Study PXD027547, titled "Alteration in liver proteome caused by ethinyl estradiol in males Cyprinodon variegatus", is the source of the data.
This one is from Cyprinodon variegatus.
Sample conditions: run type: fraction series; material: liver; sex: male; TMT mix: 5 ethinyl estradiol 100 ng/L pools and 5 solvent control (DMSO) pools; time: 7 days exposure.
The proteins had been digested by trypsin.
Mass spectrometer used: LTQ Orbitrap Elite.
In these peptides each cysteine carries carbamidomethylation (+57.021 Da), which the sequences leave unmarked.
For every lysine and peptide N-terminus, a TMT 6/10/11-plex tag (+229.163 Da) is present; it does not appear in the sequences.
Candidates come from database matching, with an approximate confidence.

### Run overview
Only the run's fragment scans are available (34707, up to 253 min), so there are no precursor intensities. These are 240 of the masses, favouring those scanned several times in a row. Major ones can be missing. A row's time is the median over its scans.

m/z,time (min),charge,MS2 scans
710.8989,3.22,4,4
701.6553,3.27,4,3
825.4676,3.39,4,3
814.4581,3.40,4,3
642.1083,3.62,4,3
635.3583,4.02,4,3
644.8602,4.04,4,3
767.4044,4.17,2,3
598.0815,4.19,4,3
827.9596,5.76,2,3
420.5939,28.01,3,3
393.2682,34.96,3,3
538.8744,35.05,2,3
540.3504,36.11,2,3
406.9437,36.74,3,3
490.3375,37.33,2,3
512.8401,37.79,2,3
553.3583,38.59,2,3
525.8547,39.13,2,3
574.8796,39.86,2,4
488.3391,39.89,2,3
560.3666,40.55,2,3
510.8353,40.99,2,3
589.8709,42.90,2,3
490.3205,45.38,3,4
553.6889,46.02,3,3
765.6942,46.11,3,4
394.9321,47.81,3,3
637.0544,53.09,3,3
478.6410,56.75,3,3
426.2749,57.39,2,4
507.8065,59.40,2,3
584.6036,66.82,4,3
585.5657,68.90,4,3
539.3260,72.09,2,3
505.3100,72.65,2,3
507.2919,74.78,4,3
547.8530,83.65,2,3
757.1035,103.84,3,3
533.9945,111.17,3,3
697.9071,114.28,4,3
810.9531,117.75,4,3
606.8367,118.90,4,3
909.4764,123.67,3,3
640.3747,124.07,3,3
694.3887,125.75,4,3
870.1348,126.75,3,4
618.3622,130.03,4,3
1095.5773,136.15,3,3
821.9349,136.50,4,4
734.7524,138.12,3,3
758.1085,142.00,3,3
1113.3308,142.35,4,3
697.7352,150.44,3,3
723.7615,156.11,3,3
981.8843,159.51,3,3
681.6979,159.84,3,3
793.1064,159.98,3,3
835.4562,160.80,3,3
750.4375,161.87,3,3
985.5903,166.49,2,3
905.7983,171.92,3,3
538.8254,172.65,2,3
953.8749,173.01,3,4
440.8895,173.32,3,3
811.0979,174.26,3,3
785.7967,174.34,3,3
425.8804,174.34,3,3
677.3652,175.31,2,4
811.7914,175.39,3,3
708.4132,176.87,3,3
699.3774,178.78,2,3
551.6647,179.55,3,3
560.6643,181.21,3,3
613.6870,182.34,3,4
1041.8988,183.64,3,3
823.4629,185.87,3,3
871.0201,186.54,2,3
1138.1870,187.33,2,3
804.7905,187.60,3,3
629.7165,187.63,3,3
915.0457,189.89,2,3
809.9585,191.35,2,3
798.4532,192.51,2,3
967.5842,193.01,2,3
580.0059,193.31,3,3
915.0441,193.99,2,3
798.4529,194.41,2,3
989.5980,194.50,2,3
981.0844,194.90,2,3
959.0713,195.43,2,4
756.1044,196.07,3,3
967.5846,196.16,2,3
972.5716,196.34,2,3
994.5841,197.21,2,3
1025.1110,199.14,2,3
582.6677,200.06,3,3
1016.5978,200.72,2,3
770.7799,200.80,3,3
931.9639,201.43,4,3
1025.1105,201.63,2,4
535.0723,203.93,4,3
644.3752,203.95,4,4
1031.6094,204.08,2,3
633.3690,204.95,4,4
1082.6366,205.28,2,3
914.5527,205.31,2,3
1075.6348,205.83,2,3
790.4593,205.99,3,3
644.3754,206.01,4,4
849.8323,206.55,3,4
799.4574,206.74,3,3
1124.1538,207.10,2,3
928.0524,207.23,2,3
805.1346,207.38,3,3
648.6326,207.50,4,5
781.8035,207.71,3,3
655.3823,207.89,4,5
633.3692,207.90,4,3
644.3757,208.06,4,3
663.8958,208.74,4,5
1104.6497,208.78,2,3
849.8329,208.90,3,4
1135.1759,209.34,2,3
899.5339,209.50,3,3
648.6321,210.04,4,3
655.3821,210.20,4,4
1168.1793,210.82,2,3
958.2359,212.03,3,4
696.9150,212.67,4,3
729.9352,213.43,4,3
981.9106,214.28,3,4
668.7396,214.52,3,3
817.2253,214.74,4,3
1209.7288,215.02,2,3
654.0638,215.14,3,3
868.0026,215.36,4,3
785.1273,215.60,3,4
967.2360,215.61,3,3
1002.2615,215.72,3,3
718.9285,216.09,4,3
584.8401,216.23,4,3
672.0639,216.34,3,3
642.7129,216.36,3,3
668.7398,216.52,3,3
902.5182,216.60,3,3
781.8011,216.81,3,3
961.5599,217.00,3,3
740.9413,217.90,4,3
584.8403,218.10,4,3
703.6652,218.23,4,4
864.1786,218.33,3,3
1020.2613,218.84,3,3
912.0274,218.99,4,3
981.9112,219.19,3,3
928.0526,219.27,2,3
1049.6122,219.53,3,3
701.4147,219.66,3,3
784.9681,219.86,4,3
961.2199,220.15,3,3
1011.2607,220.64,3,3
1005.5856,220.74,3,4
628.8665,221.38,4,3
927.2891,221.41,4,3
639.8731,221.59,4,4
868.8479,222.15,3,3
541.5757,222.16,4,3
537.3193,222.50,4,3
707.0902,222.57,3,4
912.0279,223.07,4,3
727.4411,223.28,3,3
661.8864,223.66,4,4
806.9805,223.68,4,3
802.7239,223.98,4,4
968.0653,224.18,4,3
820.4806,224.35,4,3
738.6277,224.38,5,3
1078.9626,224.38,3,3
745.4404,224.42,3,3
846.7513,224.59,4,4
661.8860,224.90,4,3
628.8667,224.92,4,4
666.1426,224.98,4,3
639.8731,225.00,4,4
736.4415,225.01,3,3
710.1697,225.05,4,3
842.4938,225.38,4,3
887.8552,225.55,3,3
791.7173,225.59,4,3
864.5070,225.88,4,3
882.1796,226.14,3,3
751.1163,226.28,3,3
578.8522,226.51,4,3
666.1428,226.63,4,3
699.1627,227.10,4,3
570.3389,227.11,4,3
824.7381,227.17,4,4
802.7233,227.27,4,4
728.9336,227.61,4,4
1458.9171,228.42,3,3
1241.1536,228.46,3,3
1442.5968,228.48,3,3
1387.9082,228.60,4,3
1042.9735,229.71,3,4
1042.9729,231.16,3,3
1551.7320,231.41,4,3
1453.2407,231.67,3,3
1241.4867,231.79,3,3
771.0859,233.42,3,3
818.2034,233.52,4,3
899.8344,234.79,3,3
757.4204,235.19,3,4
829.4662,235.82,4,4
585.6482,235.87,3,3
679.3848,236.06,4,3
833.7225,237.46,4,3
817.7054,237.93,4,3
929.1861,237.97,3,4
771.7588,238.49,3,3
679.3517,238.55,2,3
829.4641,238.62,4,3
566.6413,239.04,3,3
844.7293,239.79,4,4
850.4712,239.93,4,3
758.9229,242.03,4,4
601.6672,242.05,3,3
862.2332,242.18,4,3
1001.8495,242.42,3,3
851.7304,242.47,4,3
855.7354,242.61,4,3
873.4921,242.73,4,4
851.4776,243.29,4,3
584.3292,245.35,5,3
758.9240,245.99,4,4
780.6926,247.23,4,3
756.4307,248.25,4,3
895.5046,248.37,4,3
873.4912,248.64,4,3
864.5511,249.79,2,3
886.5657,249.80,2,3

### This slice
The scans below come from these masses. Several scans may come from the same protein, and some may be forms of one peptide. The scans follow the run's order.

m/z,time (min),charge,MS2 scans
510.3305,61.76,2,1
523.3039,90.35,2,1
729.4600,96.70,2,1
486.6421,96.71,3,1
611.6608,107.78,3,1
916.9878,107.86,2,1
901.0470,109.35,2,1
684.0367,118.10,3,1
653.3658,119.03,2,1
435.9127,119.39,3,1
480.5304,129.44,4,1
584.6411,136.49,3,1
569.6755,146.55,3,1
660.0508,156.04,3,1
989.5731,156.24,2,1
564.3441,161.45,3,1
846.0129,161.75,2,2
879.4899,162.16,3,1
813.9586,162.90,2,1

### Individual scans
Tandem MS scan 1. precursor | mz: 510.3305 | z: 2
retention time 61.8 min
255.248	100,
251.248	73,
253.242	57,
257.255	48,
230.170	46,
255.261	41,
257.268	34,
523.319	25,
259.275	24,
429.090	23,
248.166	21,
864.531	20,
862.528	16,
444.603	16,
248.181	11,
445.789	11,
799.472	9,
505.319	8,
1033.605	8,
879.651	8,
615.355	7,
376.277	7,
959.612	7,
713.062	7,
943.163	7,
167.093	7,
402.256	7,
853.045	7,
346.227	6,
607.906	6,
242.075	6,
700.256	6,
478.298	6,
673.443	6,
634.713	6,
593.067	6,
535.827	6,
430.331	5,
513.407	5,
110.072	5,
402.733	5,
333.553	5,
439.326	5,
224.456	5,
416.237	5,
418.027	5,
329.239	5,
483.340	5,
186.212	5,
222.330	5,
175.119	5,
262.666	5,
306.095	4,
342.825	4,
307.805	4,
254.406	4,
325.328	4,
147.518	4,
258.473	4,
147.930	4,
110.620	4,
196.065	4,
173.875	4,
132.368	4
What it could be: none found

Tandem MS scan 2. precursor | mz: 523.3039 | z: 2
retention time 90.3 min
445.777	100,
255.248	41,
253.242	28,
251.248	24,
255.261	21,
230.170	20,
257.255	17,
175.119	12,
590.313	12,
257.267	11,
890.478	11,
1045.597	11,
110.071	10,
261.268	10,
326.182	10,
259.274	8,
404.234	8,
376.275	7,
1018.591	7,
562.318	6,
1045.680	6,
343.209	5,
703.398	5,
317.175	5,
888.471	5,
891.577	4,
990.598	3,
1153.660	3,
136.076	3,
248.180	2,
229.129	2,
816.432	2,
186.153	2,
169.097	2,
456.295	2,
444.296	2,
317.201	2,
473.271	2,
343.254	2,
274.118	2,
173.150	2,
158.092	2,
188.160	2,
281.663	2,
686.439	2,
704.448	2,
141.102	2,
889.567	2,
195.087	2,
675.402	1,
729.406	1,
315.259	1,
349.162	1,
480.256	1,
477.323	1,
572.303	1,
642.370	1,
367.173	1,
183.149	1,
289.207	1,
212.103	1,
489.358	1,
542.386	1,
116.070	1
What it could be:
  SSWLPAR (confidence 98%)
Interpreted peaks: {"y1": 175.119, "y3": 343.209, "y4": 456.295, "y5": 642.370, "y6": 729.406, "b1": 317.201, "b2": 404.234, "b3": 590.313, "b4": 703.398, "y1-NH3": 158.092, "y2-NH3": 229.129, "y3-NH3": 326.182, "b3-H2O": 572.303, "a1": 289.207, "a3": 562.318, "a4": 675.402, "prec": 1045.597, "tag ion": 230.170}

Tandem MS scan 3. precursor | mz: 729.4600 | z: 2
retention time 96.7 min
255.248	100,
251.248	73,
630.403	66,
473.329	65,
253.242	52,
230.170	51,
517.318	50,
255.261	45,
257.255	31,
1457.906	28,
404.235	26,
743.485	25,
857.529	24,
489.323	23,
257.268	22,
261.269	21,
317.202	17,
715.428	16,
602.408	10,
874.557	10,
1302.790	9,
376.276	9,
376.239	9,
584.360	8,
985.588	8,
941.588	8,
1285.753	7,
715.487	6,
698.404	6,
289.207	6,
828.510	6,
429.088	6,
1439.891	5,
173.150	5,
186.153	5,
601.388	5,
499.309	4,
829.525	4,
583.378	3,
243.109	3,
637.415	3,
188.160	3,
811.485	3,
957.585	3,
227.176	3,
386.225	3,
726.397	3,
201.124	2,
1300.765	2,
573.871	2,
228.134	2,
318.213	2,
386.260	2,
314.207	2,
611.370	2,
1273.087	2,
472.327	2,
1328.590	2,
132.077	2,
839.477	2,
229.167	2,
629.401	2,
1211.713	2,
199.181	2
What it could be:
  SSLLINQPK (confidence 99%)
Interpreted peaks: {"y1": 376.276, "y2": 473.329, "y3": 601.388, "y4": 715.428, "y5": 828.510, "b1": 317.202, "b2": 404.235, "b3": 517.318, "b4": 630.403, "b5": 743.485, "b6": 857.529, "b7": 985.588, "y3-H2O": 583.378, "y3-NH3": 584.360, "y4-NH3": 698.404, "y5-NH3": 811.485, "b2-H2O": 386.225, "b3-H2O": 499.309, "a1": 289.207, "a2": 376.239, "a3": 489.323, "a4": 602.408, "a5": 715.487, "prec": 1457.906, "internal LL-CO": 199.181, "internal SL": 201.124, "internal LL": 227.176, "internal IN": 228.134, "internal NQ": 243.109, "internal SLL": 314.207, "tag ion": 230.170}

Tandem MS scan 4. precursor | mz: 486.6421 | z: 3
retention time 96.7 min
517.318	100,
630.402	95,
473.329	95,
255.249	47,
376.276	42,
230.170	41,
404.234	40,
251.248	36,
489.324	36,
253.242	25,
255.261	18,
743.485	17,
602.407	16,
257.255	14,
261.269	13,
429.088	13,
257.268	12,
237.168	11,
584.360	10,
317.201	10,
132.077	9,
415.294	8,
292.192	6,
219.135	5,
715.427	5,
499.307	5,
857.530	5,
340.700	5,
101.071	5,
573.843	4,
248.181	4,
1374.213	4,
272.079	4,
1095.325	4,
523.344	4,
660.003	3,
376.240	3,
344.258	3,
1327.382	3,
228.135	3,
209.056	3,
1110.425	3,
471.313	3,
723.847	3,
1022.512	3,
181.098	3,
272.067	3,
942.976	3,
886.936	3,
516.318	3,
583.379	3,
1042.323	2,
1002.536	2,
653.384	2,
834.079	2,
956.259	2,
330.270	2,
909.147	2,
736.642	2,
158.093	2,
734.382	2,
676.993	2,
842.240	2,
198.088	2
Same neutral mass as scan 3, at another charge and at about the same time. The peaks in common include that scan's b2, b3, b4, b5, b6, y1, y2 and y4.
What it could be:
  SSLLINQPK (confidence 99%)
Interpreted peaks: {"y1": 376.276, "y2": 473.329, "y2^2+": 237.168, "y4": 715.427, "b1": 317.201, "b2": 404.234, "b3": 517.318, "b4": 630.402, "b5": 743.485, "b6": 857.530, "y3-H2O": 583.379, "y3-NH3": 584.360, "b3-H2O": 499.307, "a2": 376.240, "a3": 489.324, "a4": 602.407, "internal IN": 228.135, "immonium Q": 101.071, "tag ion": 230.170}

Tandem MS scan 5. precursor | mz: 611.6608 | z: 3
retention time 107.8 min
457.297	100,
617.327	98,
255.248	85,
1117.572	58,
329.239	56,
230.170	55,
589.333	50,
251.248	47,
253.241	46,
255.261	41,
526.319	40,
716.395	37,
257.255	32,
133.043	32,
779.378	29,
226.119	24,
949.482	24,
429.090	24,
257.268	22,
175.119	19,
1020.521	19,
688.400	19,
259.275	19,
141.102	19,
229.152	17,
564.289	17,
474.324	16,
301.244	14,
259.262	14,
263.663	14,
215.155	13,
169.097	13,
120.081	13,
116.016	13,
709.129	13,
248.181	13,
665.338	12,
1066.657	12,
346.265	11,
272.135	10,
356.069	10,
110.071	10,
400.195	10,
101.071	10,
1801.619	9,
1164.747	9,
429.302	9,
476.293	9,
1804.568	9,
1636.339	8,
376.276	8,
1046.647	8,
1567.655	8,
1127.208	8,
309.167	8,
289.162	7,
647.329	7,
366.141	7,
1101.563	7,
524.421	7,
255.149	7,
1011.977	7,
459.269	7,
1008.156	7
What it could be:
  VQCVPAGLNTFQNR (confidence 99%)
Interpreted peaks: {"y1": 175.119, "y2": 289.162, "y4": 564.289, "y5": 665.338, "y6": 779.378, "y8": 949.482, "y9": 1020.521, "y10": 1117.572, "b1": 329.239, "b2": 457.297, "b3": 617.327, "b4": 716.395, "y2-NH3": 272.135, "y3-NH3": 400.195, "y5-H2O": 647.329, "a1": 301.244, "a2": 429.302, "a3": 589.333, "a4": 688.400, "internal PA-CO": 141.102, "internal PA": 169.097, "internal PAG": 226.119, "immonium Q": 101.071, "immonium F": 120.081, "immonium C(cam)": 133.043, "tag ion": 230.170}

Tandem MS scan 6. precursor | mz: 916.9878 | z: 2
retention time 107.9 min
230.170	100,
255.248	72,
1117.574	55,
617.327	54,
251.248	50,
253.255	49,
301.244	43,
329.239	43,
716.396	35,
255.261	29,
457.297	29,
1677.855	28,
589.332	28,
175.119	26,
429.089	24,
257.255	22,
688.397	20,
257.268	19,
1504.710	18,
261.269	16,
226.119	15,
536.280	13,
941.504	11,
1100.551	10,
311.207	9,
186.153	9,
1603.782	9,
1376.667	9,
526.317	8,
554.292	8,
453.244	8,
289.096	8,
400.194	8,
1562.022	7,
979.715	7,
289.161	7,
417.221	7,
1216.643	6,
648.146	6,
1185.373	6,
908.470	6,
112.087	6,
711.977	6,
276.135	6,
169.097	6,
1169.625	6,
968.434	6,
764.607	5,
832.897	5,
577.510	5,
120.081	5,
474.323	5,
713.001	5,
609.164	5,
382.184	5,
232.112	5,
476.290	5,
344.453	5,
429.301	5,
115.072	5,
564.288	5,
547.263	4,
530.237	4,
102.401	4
Same neutral mass as scan 5, in a different charge state and at about the same time. The peaks in common include scan 5's b1, b2, b3, b4, y1, y2, y4 and y10.
What it could be:
  VQCVPAGLNTFQNR (confidence 99%)
Interpreted peaks: {"y1": 175.119, "y2": 289.161, "y3": 417.221, "y4": 564.288, "y10": 1117.574, "y11": 1216.643, "y12": 1376.667, "b1": 329.239, "b2": 457.297, "b3": 617.327, "b4": 716.396, "b7": 941.504, "y3-NH3": 400.194, "y4-NH3": 547.263, "y10-NH3": 1100.551, "a1": 301.244, "a2": 429.301, "a3": 589.332, "a4": 688.397, "prec-NH3^2+": 908.470, "internal PAG": 226.119, "internal PAGLN": 453.244, "internal PAGLNT": 554.292, "immonium R-NH3": 112.087, "immonium F": 120.081, "tag ion": 230.170}

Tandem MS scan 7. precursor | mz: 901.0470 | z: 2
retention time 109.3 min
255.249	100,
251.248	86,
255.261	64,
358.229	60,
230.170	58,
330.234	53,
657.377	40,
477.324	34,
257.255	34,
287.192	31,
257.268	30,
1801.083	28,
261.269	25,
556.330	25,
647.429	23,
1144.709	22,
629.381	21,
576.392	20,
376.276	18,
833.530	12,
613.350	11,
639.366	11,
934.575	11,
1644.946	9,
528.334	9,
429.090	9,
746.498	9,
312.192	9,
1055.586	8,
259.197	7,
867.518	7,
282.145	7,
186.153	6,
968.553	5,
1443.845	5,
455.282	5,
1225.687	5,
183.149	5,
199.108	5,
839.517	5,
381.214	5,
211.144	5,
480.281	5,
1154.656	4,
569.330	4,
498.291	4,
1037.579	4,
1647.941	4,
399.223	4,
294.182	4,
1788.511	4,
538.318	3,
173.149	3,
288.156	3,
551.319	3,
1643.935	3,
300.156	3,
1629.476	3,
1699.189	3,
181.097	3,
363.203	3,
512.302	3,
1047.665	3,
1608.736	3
What it could be:
  GAPTTPLTSVAVTK (confidence 99%)
Interpreted peaks: {"y1": 376.276, "y2": 477.324, "y3": 576.392, "y4": 647.429, "y5": 746.498, "y6": 833.530, "y7": 934.575, "y8": 1047.665, "y9": 1144.709, "b1": 287.192, "b2": 358.229, "b3": 455.282, "b4": 556.330, "b5": 657.377, "b7": 867.518, "b8": 968.553, "b9": 1055.586, "b10": 1154.656, "b4-H2O": 538.318, "b5-H2O": 639.366, "b9-H2O": 1037.579, "a1": 259.197, "a2": 330.234, "a4": 528.334, "a5": 629.381, "a7": 839.517, "prec": 1801.083, "internal PT-H2O": 181.097, "internal PL-CO": 183.149, "internal PT": 199.108, "internal PL": 211.144, "internal PTT-H2O": 282.145, "internal TSV": 288.156, "internal TPL-H2O": 294.182, "internal PTT": 300.156, "internal TPL": 312.192, "internal PLTS": 399.223, "internal PLTSV": 498.291, "internal PLTSVA": 569.330, "tag ion": 230.170}

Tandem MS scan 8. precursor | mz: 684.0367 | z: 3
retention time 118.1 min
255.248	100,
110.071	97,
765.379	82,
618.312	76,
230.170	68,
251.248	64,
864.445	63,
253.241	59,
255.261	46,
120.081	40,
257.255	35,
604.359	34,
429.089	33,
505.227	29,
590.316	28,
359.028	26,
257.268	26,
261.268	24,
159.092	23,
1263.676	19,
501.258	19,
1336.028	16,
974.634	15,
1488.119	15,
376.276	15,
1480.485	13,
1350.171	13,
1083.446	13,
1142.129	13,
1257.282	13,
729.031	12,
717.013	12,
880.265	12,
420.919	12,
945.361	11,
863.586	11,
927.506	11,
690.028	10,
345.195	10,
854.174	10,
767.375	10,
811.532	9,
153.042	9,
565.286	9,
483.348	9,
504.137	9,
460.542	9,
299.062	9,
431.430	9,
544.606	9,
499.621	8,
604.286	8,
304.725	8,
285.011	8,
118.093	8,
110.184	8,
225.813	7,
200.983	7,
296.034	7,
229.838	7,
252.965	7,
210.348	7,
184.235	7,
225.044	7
What it could be:
  DCIFVHAGGFIGGNK (confidence 99%)
Interpreted peaks: {"y1": 376.276, "y4": 604.359, "b1": 345.195, "b2": 505.227, "b3": 618.312, "b4": 765.379, "b5": 864.445, "b6^2+": 501.258, "b8^2+": 565.286, "a3": 590.316, "immonium H": 110.071, "immonium F": 120.081, "tag ion": 230.170}

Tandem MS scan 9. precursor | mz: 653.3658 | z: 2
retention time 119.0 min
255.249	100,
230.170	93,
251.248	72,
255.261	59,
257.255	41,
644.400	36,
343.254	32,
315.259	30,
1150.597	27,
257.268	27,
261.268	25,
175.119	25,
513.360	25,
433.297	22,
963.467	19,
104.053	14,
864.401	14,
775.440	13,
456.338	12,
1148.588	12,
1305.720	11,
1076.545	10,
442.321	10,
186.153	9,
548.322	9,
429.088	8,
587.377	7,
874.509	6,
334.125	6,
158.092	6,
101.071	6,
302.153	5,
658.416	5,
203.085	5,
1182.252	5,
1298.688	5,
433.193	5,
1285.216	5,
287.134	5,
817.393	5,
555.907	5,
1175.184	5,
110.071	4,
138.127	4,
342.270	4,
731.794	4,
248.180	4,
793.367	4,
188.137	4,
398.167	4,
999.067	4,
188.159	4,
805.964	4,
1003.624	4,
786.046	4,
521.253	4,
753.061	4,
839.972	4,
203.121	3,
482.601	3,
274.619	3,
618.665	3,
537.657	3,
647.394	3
What it could be:
  LVAMMVQER (confidence 99%)
Interpreted peaks: {"y1": 175.119, "y6": 793.367, "y7": 864.401, "y8": 963.467, "b1": 343.254, "b2": 442.321, "b3": 513.360, "b4": 644.400, "b5": 775.440, "b6": 874.509, "y1-NH3": 158.092, "y2-NH3": 287.134, "a1": 315.259, "prec": 1305.720, "internal VAM": 302.153, "internal AMM": 334.125, "internal VAMM": 433.193, "immonium Q": 101.071, "immonium M": 104.053, "tag ion": 230.170}

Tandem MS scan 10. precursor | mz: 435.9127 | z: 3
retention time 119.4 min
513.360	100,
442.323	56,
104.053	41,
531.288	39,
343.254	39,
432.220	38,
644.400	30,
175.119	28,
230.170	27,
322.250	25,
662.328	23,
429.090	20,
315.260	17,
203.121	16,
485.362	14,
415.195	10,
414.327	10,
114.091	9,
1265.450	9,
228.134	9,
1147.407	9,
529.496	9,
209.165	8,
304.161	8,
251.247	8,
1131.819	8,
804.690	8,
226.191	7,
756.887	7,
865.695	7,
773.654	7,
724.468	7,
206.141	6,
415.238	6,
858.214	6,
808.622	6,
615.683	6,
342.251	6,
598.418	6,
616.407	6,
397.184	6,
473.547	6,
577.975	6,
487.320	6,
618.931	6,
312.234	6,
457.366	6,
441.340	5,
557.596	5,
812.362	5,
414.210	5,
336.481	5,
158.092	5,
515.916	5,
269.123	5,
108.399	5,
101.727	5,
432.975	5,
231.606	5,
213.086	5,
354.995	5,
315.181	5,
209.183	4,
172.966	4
The same neutral mass as scan 9, in a different charge state and at about the same time. The peaks in common include that scan's b1, b2, b3, b4 and y1.
What it could be:
  LVAMMVQER (confidence 99%)
Interpreted peaks: {"y1": 175.119, "y2": 304.161, "y3": 432.220, "y4": 531.288, "y5": 662.328, "y6^2+": 397.184, "b1": 343.254, "b2": 442.323, "b3": 513.360, "b4": 644.400, "y1-NH3": 158.092, "y3-H2O": 414.210, "y3-NH3": 415.195, "a1": 315.260, "a2": 414.327, "a3": 485.362, "a4": 616.407, "internal VQ": 228.134, "immonium M": 104.053, "tag ion": 230.170}

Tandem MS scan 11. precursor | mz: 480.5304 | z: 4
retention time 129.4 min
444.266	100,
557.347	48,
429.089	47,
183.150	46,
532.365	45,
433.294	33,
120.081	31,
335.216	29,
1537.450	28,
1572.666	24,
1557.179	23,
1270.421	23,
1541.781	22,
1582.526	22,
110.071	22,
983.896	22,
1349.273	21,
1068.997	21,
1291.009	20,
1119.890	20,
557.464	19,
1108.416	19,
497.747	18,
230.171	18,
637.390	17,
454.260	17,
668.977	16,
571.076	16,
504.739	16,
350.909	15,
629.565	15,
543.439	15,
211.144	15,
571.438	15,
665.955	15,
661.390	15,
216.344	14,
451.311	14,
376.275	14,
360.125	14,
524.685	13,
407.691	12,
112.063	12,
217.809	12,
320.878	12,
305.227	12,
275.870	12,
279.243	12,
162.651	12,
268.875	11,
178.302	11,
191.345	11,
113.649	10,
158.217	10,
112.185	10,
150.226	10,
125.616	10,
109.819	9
What it could be:
  VDLLSFTGSTHVGK (confidence 90%)
Interpreted peaks: {"y1": 376.275, "y2": 433.294, "y3": 532.365, "y4^2+": 335.216, "b2": 444.266, "b3": 557.347, "immonium H": 110.071, "immonium F": 120.081, "tag ion": 230.171}

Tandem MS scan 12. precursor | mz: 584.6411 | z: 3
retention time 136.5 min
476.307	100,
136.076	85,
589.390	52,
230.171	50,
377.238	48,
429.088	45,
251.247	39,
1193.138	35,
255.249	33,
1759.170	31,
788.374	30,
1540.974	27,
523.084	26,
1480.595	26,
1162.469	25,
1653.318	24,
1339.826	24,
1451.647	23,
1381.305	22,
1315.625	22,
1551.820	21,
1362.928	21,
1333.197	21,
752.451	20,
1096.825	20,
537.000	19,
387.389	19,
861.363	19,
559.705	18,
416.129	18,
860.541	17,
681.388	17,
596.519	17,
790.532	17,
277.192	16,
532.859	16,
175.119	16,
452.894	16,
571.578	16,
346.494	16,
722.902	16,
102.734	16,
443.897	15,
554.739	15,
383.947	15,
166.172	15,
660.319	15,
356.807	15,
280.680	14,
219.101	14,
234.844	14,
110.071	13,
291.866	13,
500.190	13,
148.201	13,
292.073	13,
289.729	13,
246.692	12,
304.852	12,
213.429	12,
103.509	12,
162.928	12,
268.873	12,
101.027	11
What it could be:
  FVLYPDQNGQWR (confidence 99%)
Interpreted peaks: {"y1": 175.119, "y5": 660.319, "y6": 788.374, "b1": 377.238, "b2": 476.307, "b3": 589.390, "b4": 752.451, "immonium Y": 136.076, "tag ion": 230.171}

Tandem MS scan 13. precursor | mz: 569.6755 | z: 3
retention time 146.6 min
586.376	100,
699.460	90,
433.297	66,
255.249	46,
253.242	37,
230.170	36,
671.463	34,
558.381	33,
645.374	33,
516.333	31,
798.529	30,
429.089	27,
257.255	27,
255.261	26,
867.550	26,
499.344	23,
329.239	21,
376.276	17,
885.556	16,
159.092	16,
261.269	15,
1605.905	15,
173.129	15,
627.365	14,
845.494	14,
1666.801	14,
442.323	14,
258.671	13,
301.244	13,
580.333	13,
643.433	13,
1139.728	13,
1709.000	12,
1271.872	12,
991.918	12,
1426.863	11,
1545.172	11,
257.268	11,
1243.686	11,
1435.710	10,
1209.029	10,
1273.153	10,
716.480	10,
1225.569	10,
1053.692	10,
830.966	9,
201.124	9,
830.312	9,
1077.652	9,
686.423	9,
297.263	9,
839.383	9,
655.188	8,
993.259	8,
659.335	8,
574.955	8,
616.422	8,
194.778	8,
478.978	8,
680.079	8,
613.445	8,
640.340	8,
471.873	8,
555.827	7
What it could be:
  VLGSLVSLEM[+15.9949]GK (confidence 99%)
Interpreted peaks: {"y1": 376.276, "y2": 433.297, "y3": 580.333, "b1": 329.239, "b2": 442.323, "b3": 499.344, "b4": 586.376, "b5": 699.460, "b6": 798.529, "b7": 885.556, "y3-CH4SO": 516.333, "y4-CH4SO": 645.374, "y6-CH4SO": 845.494, "b7-H2O": 867.550, "a1": 301.244, "a4": 558.381, "a5": 671.463, "tag ion": 230.170}

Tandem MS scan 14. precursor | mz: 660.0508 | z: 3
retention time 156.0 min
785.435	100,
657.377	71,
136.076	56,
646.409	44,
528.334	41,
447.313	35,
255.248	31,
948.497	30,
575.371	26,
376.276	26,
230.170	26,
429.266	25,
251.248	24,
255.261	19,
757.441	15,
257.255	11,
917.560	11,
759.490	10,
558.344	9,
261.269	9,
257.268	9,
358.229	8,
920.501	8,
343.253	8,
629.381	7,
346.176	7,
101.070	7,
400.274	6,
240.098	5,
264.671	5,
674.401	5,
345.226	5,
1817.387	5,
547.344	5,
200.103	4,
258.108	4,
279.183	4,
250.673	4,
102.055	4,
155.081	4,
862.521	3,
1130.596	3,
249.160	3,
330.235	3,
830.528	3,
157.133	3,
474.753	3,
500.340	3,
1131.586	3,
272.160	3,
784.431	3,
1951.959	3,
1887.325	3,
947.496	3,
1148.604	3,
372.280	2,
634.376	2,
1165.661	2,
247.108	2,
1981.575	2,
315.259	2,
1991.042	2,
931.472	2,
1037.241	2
What it could be:
  QAVEQYLSAIAQAK (confidence 99%)
Interpreted peaks: {"y1": 376.276, "y2": 447.313, "y3": 575.371, "y4": 646.409, "y5": 759.490, "y6": 830.528, "y7": 917.560, "b1": 358.229, "b2": 429.266, "b3": 528.334, "b4": 657.377, "b5": 785.435, "b6": 948.497, "b8": 1148.604, "y3-NH3": 558.344, "y4-NH3": 629.381, "b6-NH3": 931.472, "b8-H2O": 1130.596, "b8-NH3": 1131.586, "a1": 330.235, "a3": 500.340, "a5": 757.441, "a6": 920.501, "internal AQ": 200.103, "internal EQ-H2O": 240.098, "internal EQ": 258.108, "internal LSA": 272.160, "immonium Q": 101.070, "immonium E": 102.055, "immonium Y": 136.076, "tag ion": 230.170}

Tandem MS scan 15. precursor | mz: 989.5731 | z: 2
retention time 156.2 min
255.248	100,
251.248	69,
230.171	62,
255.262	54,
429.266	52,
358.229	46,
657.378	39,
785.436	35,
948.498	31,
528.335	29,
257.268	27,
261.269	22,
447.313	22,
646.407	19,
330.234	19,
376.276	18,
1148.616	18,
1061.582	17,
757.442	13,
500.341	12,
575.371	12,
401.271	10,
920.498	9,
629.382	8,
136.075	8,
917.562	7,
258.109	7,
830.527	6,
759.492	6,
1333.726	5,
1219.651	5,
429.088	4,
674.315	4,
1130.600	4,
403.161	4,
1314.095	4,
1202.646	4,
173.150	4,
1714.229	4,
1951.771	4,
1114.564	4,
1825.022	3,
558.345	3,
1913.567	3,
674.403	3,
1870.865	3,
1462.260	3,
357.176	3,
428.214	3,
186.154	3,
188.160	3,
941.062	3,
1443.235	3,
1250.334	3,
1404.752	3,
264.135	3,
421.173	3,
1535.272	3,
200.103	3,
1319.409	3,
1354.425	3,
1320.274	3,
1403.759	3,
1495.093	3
The same neutral mass as scan 14, at another charge and at about the same time. Shared peaks include scan 14's b8, y1, y2, y3, y4, y5, y6 and y7.
What it could be:
  QAVEQYLSAIAQAK (confidence 99%)
Interpreted peaks: {"y1": 376.276, "y2": 447.313, "y3": 575.371, "y4": 646.407, "y5": 759.492, "y6": 830.527, "y7": 917.562, "b1": 358.229, "b2": 429.266, "b3": 528.335, "b4": 657.378, "b5": 785.436, "b6": 948.498, "b7": 1061.582, "b8": 1148.616, "b9": 1219.651, "y3-NH3": 558.345, "y4-NH3": 629.382, "b8-H2O": 1130.600, "a1": 330.234, "a2": 401.271, "a3": 500.341, "a5": 757.442, "a6": 920.498, "internal AQ": 200.103, "internal EQ": 258.109, "internal VEQ": 357.176, "internal EQY-H2O": 403.161, "internal EQY": 421.173, "internal AVEQ": 428.214, "immonium Y": 136.075, "tag ion": 230.171}

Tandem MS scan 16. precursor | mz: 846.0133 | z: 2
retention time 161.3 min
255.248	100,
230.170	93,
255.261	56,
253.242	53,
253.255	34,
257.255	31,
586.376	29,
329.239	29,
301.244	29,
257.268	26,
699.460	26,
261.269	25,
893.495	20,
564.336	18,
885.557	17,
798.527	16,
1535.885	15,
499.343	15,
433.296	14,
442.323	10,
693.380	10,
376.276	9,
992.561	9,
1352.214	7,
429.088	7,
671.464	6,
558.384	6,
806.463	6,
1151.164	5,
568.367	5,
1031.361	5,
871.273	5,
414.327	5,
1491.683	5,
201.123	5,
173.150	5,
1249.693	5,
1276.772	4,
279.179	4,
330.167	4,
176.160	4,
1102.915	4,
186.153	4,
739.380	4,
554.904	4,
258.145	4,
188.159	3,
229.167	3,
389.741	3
Against scan 13, this peptide measures about 15.99 Da lighter. The peaks in common include scan 13's b2, b3, b4, b5, b6, b7, y1 and y2. Moved by the same mass: scan 13's y3 to 564.336.
What it could be:
  VLGSLVSLEMGK (confidence 99%)
Interpreted peaks: {"y1": 376.276, "y2": 433.296, "y3": 564.336, "y4": 693.380, "y5": 806.463, "y6": 893.495, "y7": 992.561, "y10": 1249.693, "b1": 329.239, "b2": 442.323, "b3": 499.343, "b4": 586.376, "b5": 699.460, "b6": 798.527, "b7": 885.557, "b4-H2O": 568.367, "a1": 301.244, "a2": 414.327, "a4": 558.384, "a5": 671.464, "internal LGS": 258.145, "internal SLE": 330.167, "tag ion": 230.170}

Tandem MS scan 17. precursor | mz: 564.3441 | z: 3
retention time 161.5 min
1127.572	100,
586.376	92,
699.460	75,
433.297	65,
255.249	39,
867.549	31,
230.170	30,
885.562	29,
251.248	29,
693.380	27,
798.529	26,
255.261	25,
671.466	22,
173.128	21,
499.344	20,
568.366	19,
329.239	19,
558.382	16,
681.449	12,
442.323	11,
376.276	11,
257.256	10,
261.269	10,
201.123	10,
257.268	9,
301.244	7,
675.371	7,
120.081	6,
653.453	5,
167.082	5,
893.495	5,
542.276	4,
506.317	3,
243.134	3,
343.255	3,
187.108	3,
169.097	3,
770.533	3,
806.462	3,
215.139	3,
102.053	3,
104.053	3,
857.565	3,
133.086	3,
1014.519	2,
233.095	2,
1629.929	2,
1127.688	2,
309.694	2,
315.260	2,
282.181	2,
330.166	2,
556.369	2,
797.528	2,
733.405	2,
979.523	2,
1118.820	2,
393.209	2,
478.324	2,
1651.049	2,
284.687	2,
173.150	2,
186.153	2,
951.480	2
Same neutral mass as scan 16, at another charge and at about the same time. Shared peaks include that scan's b5, b6, b7, y1, y2, y4, y5 and y6.
What it could be:
  VLGSLVSLEMGK (confidence 99%)
Interpreted peaks: {"y1": 376.276, "y2": 433.297, "y4": 693.380, "y5": 806.462, "y6": 893.495, "b1": 329.239, "b2": 442.323, "b3": 499.344, "b4": 586.376, "b5": 699.460, "b6": 798.529, "b7": 885.562, "b9": 1127.688, "y4-H2O": 675.371, "b4-H2O": 568.366, "b5-H2O": 681.449, "b7-H2O": 867.549, "a1": 301.244, "a4": 558.382, "a5": 671.466, "a6": 770.533, "a7": 857.565, "internal VS-H2O": 169.097, "internal SL-CO": 173.128, "internal VS": 187.108, "internal SL": 201.123, "internal LE-CO": 215.139, "internal LE": 243.134, "internal SLE": 330.166, "immonium E": 102.053, "immonium M": 104.053, "tag ion": 230.170}

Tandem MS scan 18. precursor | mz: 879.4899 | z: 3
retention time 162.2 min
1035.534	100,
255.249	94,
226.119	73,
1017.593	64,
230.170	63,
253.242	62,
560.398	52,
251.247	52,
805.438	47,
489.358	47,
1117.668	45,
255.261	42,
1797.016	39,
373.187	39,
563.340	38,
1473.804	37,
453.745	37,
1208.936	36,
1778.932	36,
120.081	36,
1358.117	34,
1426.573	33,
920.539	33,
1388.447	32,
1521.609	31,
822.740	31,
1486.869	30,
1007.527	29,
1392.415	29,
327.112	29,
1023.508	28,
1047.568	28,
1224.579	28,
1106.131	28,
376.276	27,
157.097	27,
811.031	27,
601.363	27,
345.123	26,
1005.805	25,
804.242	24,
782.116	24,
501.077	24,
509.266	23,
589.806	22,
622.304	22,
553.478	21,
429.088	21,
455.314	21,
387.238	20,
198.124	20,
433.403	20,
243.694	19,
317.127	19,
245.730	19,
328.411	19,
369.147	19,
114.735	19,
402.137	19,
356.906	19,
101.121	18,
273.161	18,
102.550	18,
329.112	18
What it could be:
  LGYAGNTEPQFIVPSCIAIK (confidence 90%)
Interpreted peaks: {"y1": 376.276, "y2": 489.358, "y3": 560.398, "y6": 920.539, "y7": 1017.593, "b3": 563.340, "b6": 805.438, "b8": 1035.534, "y11-H2O": 1486.869, "a8": 1007.527, "internal PSC-H2O": 327.112, "internal PSC": 345.123, "internal PQF": 373.187, "immonium F": 120.081, "tag ion": 230.170}

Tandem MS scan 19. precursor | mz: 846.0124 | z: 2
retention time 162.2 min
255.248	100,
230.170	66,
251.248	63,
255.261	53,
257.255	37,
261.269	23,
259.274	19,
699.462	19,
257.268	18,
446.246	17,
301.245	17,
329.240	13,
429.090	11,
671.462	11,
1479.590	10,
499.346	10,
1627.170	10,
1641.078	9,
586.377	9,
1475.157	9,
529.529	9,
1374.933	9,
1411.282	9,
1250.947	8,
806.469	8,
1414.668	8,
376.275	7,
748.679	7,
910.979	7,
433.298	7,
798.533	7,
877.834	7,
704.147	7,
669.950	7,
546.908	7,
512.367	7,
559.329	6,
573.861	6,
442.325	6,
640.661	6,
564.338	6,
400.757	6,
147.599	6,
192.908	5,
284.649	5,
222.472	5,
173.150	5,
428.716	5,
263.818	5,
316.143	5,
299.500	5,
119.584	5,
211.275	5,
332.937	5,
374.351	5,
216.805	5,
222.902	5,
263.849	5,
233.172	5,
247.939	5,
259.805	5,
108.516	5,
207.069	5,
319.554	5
The same neutral mass as scan 17, at another charge. Shared peaks include that scan's b2, b3, b4, b5, b6, y1, y2 and y5.
What it could be:
  VLGSLVSLEMGK (confidence 90%)
Interpreted peaks: {"y1": 376.275, "y2": 433.298, "y3": 564.338, "y5": 806.469, "b1": 329.240, "b2": 442.325, "b3": 499.346, "b4": 586.377, "b5": 699.462, "b6": 798.533, "a1": 301.245, "tag ion": 230.170}

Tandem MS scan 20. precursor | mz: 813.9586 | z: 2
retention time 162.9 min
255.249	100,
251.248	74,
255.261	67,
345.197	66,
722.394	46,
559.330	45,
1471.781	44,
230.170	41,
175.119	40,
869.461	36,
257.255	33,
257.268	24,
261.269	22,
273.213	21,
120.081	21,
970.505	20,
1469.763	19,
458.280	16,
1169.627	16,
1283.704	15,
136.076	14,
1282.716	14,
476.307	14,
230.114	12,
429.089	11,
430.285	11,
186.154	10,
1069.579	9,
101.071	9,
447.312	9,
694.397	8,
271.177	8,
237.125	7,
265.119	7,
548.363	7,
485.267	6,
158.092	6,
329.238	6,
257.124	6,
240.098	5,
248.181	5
What it could be:
  DITYFTQQLLR (confidence 99%)
Interpreted peaks: {"y1": 175.119, "y9": 1169.627, "y10": 1282.716, "b1": 345.197, "b2": 458.280, "b3": 559.330, "b4": 722.394, "b5": 869.461, "b6": 970.505, "y1-NH3": 158.092, "y2-NH3": 271.177, "a2": 430.285, "a4": 694.397, "immonium Q": 101.071, "immonium F": 120.081, "immonium Y": 136.076, "tag ion": 230.170}

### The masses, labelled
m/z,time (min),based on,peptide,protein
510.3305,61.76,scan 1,not assigned,-
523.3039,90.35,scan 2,SSWLPAR,MYG1 exonuclease (A0A3Q2CRR2)
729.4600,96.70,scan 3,SSLLINQPK,Alpha-aminoadipic semialdehyde dehydrogenase (A0A3Q2CLA6)
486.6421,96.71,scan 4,SSLLINQPK,Alpha-aminoadipic semialdehyde dehydrogenase (A0A3Q2CLA6)
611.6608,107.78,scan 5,VQCVPAGLNTFQNR,MYG1 exonuclease (A0A3Q2CRR2)
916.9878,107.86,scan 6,VQCVPAGLNTFQNR,MYG1 exonuclease (A0A3Q2CRR2)
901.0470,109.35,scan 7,GAPTTPLTSVAVTK,Alpha-aminoadipic semialdehyde dehydrogenase (A0A3Q2CLA6)
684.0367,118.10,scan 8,DCIFVHAGGFIGGNK,MYG1 exonuclease (A0A3Q2CRR2)
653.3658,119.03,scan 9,LVAMMVQER,Alpha-aminoadipic semialdehyde dehydrogenase (A0A3Q2CLA6)
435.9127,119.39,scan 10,LVAMMVQER,Alpha-aminoadipic semialdehyde dehydrogenase (A0A3Q2CLA6)
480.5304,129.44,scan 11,VDLLSFTGSTHVGK,Alpha-aminoadipic semialdehyde dehydrogenase (A0A3Q2CLA6)
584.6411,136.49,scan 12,FVLYPDQNGQWR,MYG1 exonuclease (A0A3Q2CRR2)
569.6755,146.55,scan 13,VLGSLVSLEM[+15.9949]GK,Alpha-aminoadipic semialdehyde dehydrogenase (A0A3Q2CLA6)
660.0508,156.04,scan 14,QAVEQYLSAIAQAK,Alpha-aminoadipic semialdehyde dehydrogenase (A0A3Q2CLA6)
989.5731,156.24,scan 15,QAVEQYLSAIAQAK,Alpha-aminoadipic semialdehyde dehydrogenase (A0A3Q2CLA6)
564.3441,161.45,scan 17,VLGSLVSLEMGK,Alpha-aminoadipic semialdehyde dehydrogenase (A0A3Q2CLA6)
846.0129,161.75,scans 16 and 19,VLGSLVSLEMGK,Alpha-aminoadipic semialdehyde dehydrogenase (A0A3Q2CLA6)
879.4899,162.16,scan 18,LGYAGNTEPQFIVPSCIAIK,a variant or close relative of ACTR3
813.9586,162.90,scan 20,DITYFTQQLLR,ACTR3

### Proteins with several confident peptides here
- Scans 2, 5, 6, 8 and 12: 4 peptides of MYG1 exonuclease (A0A3Q2CRR2). These scans cover residues 256-262, 310-335 and 358-372 of its 397 residues.
- Scans 3, 4, 7, 9, 10, 11, 13, 14, 15, 16, 17 and 19: 6 peptides of Alpha-aminoadipic semialdehyde dehydrogenase (A0A3Q2CLA6). These scans cover residues 33-41, 130-141, 222-235, 270-292 and 379-392 of its 542 residues.
- Scans 18 and 20: 2 peptides of Actin related protein 3 (ACTR3, A0A3Q2DVQ8) or of its close relatives.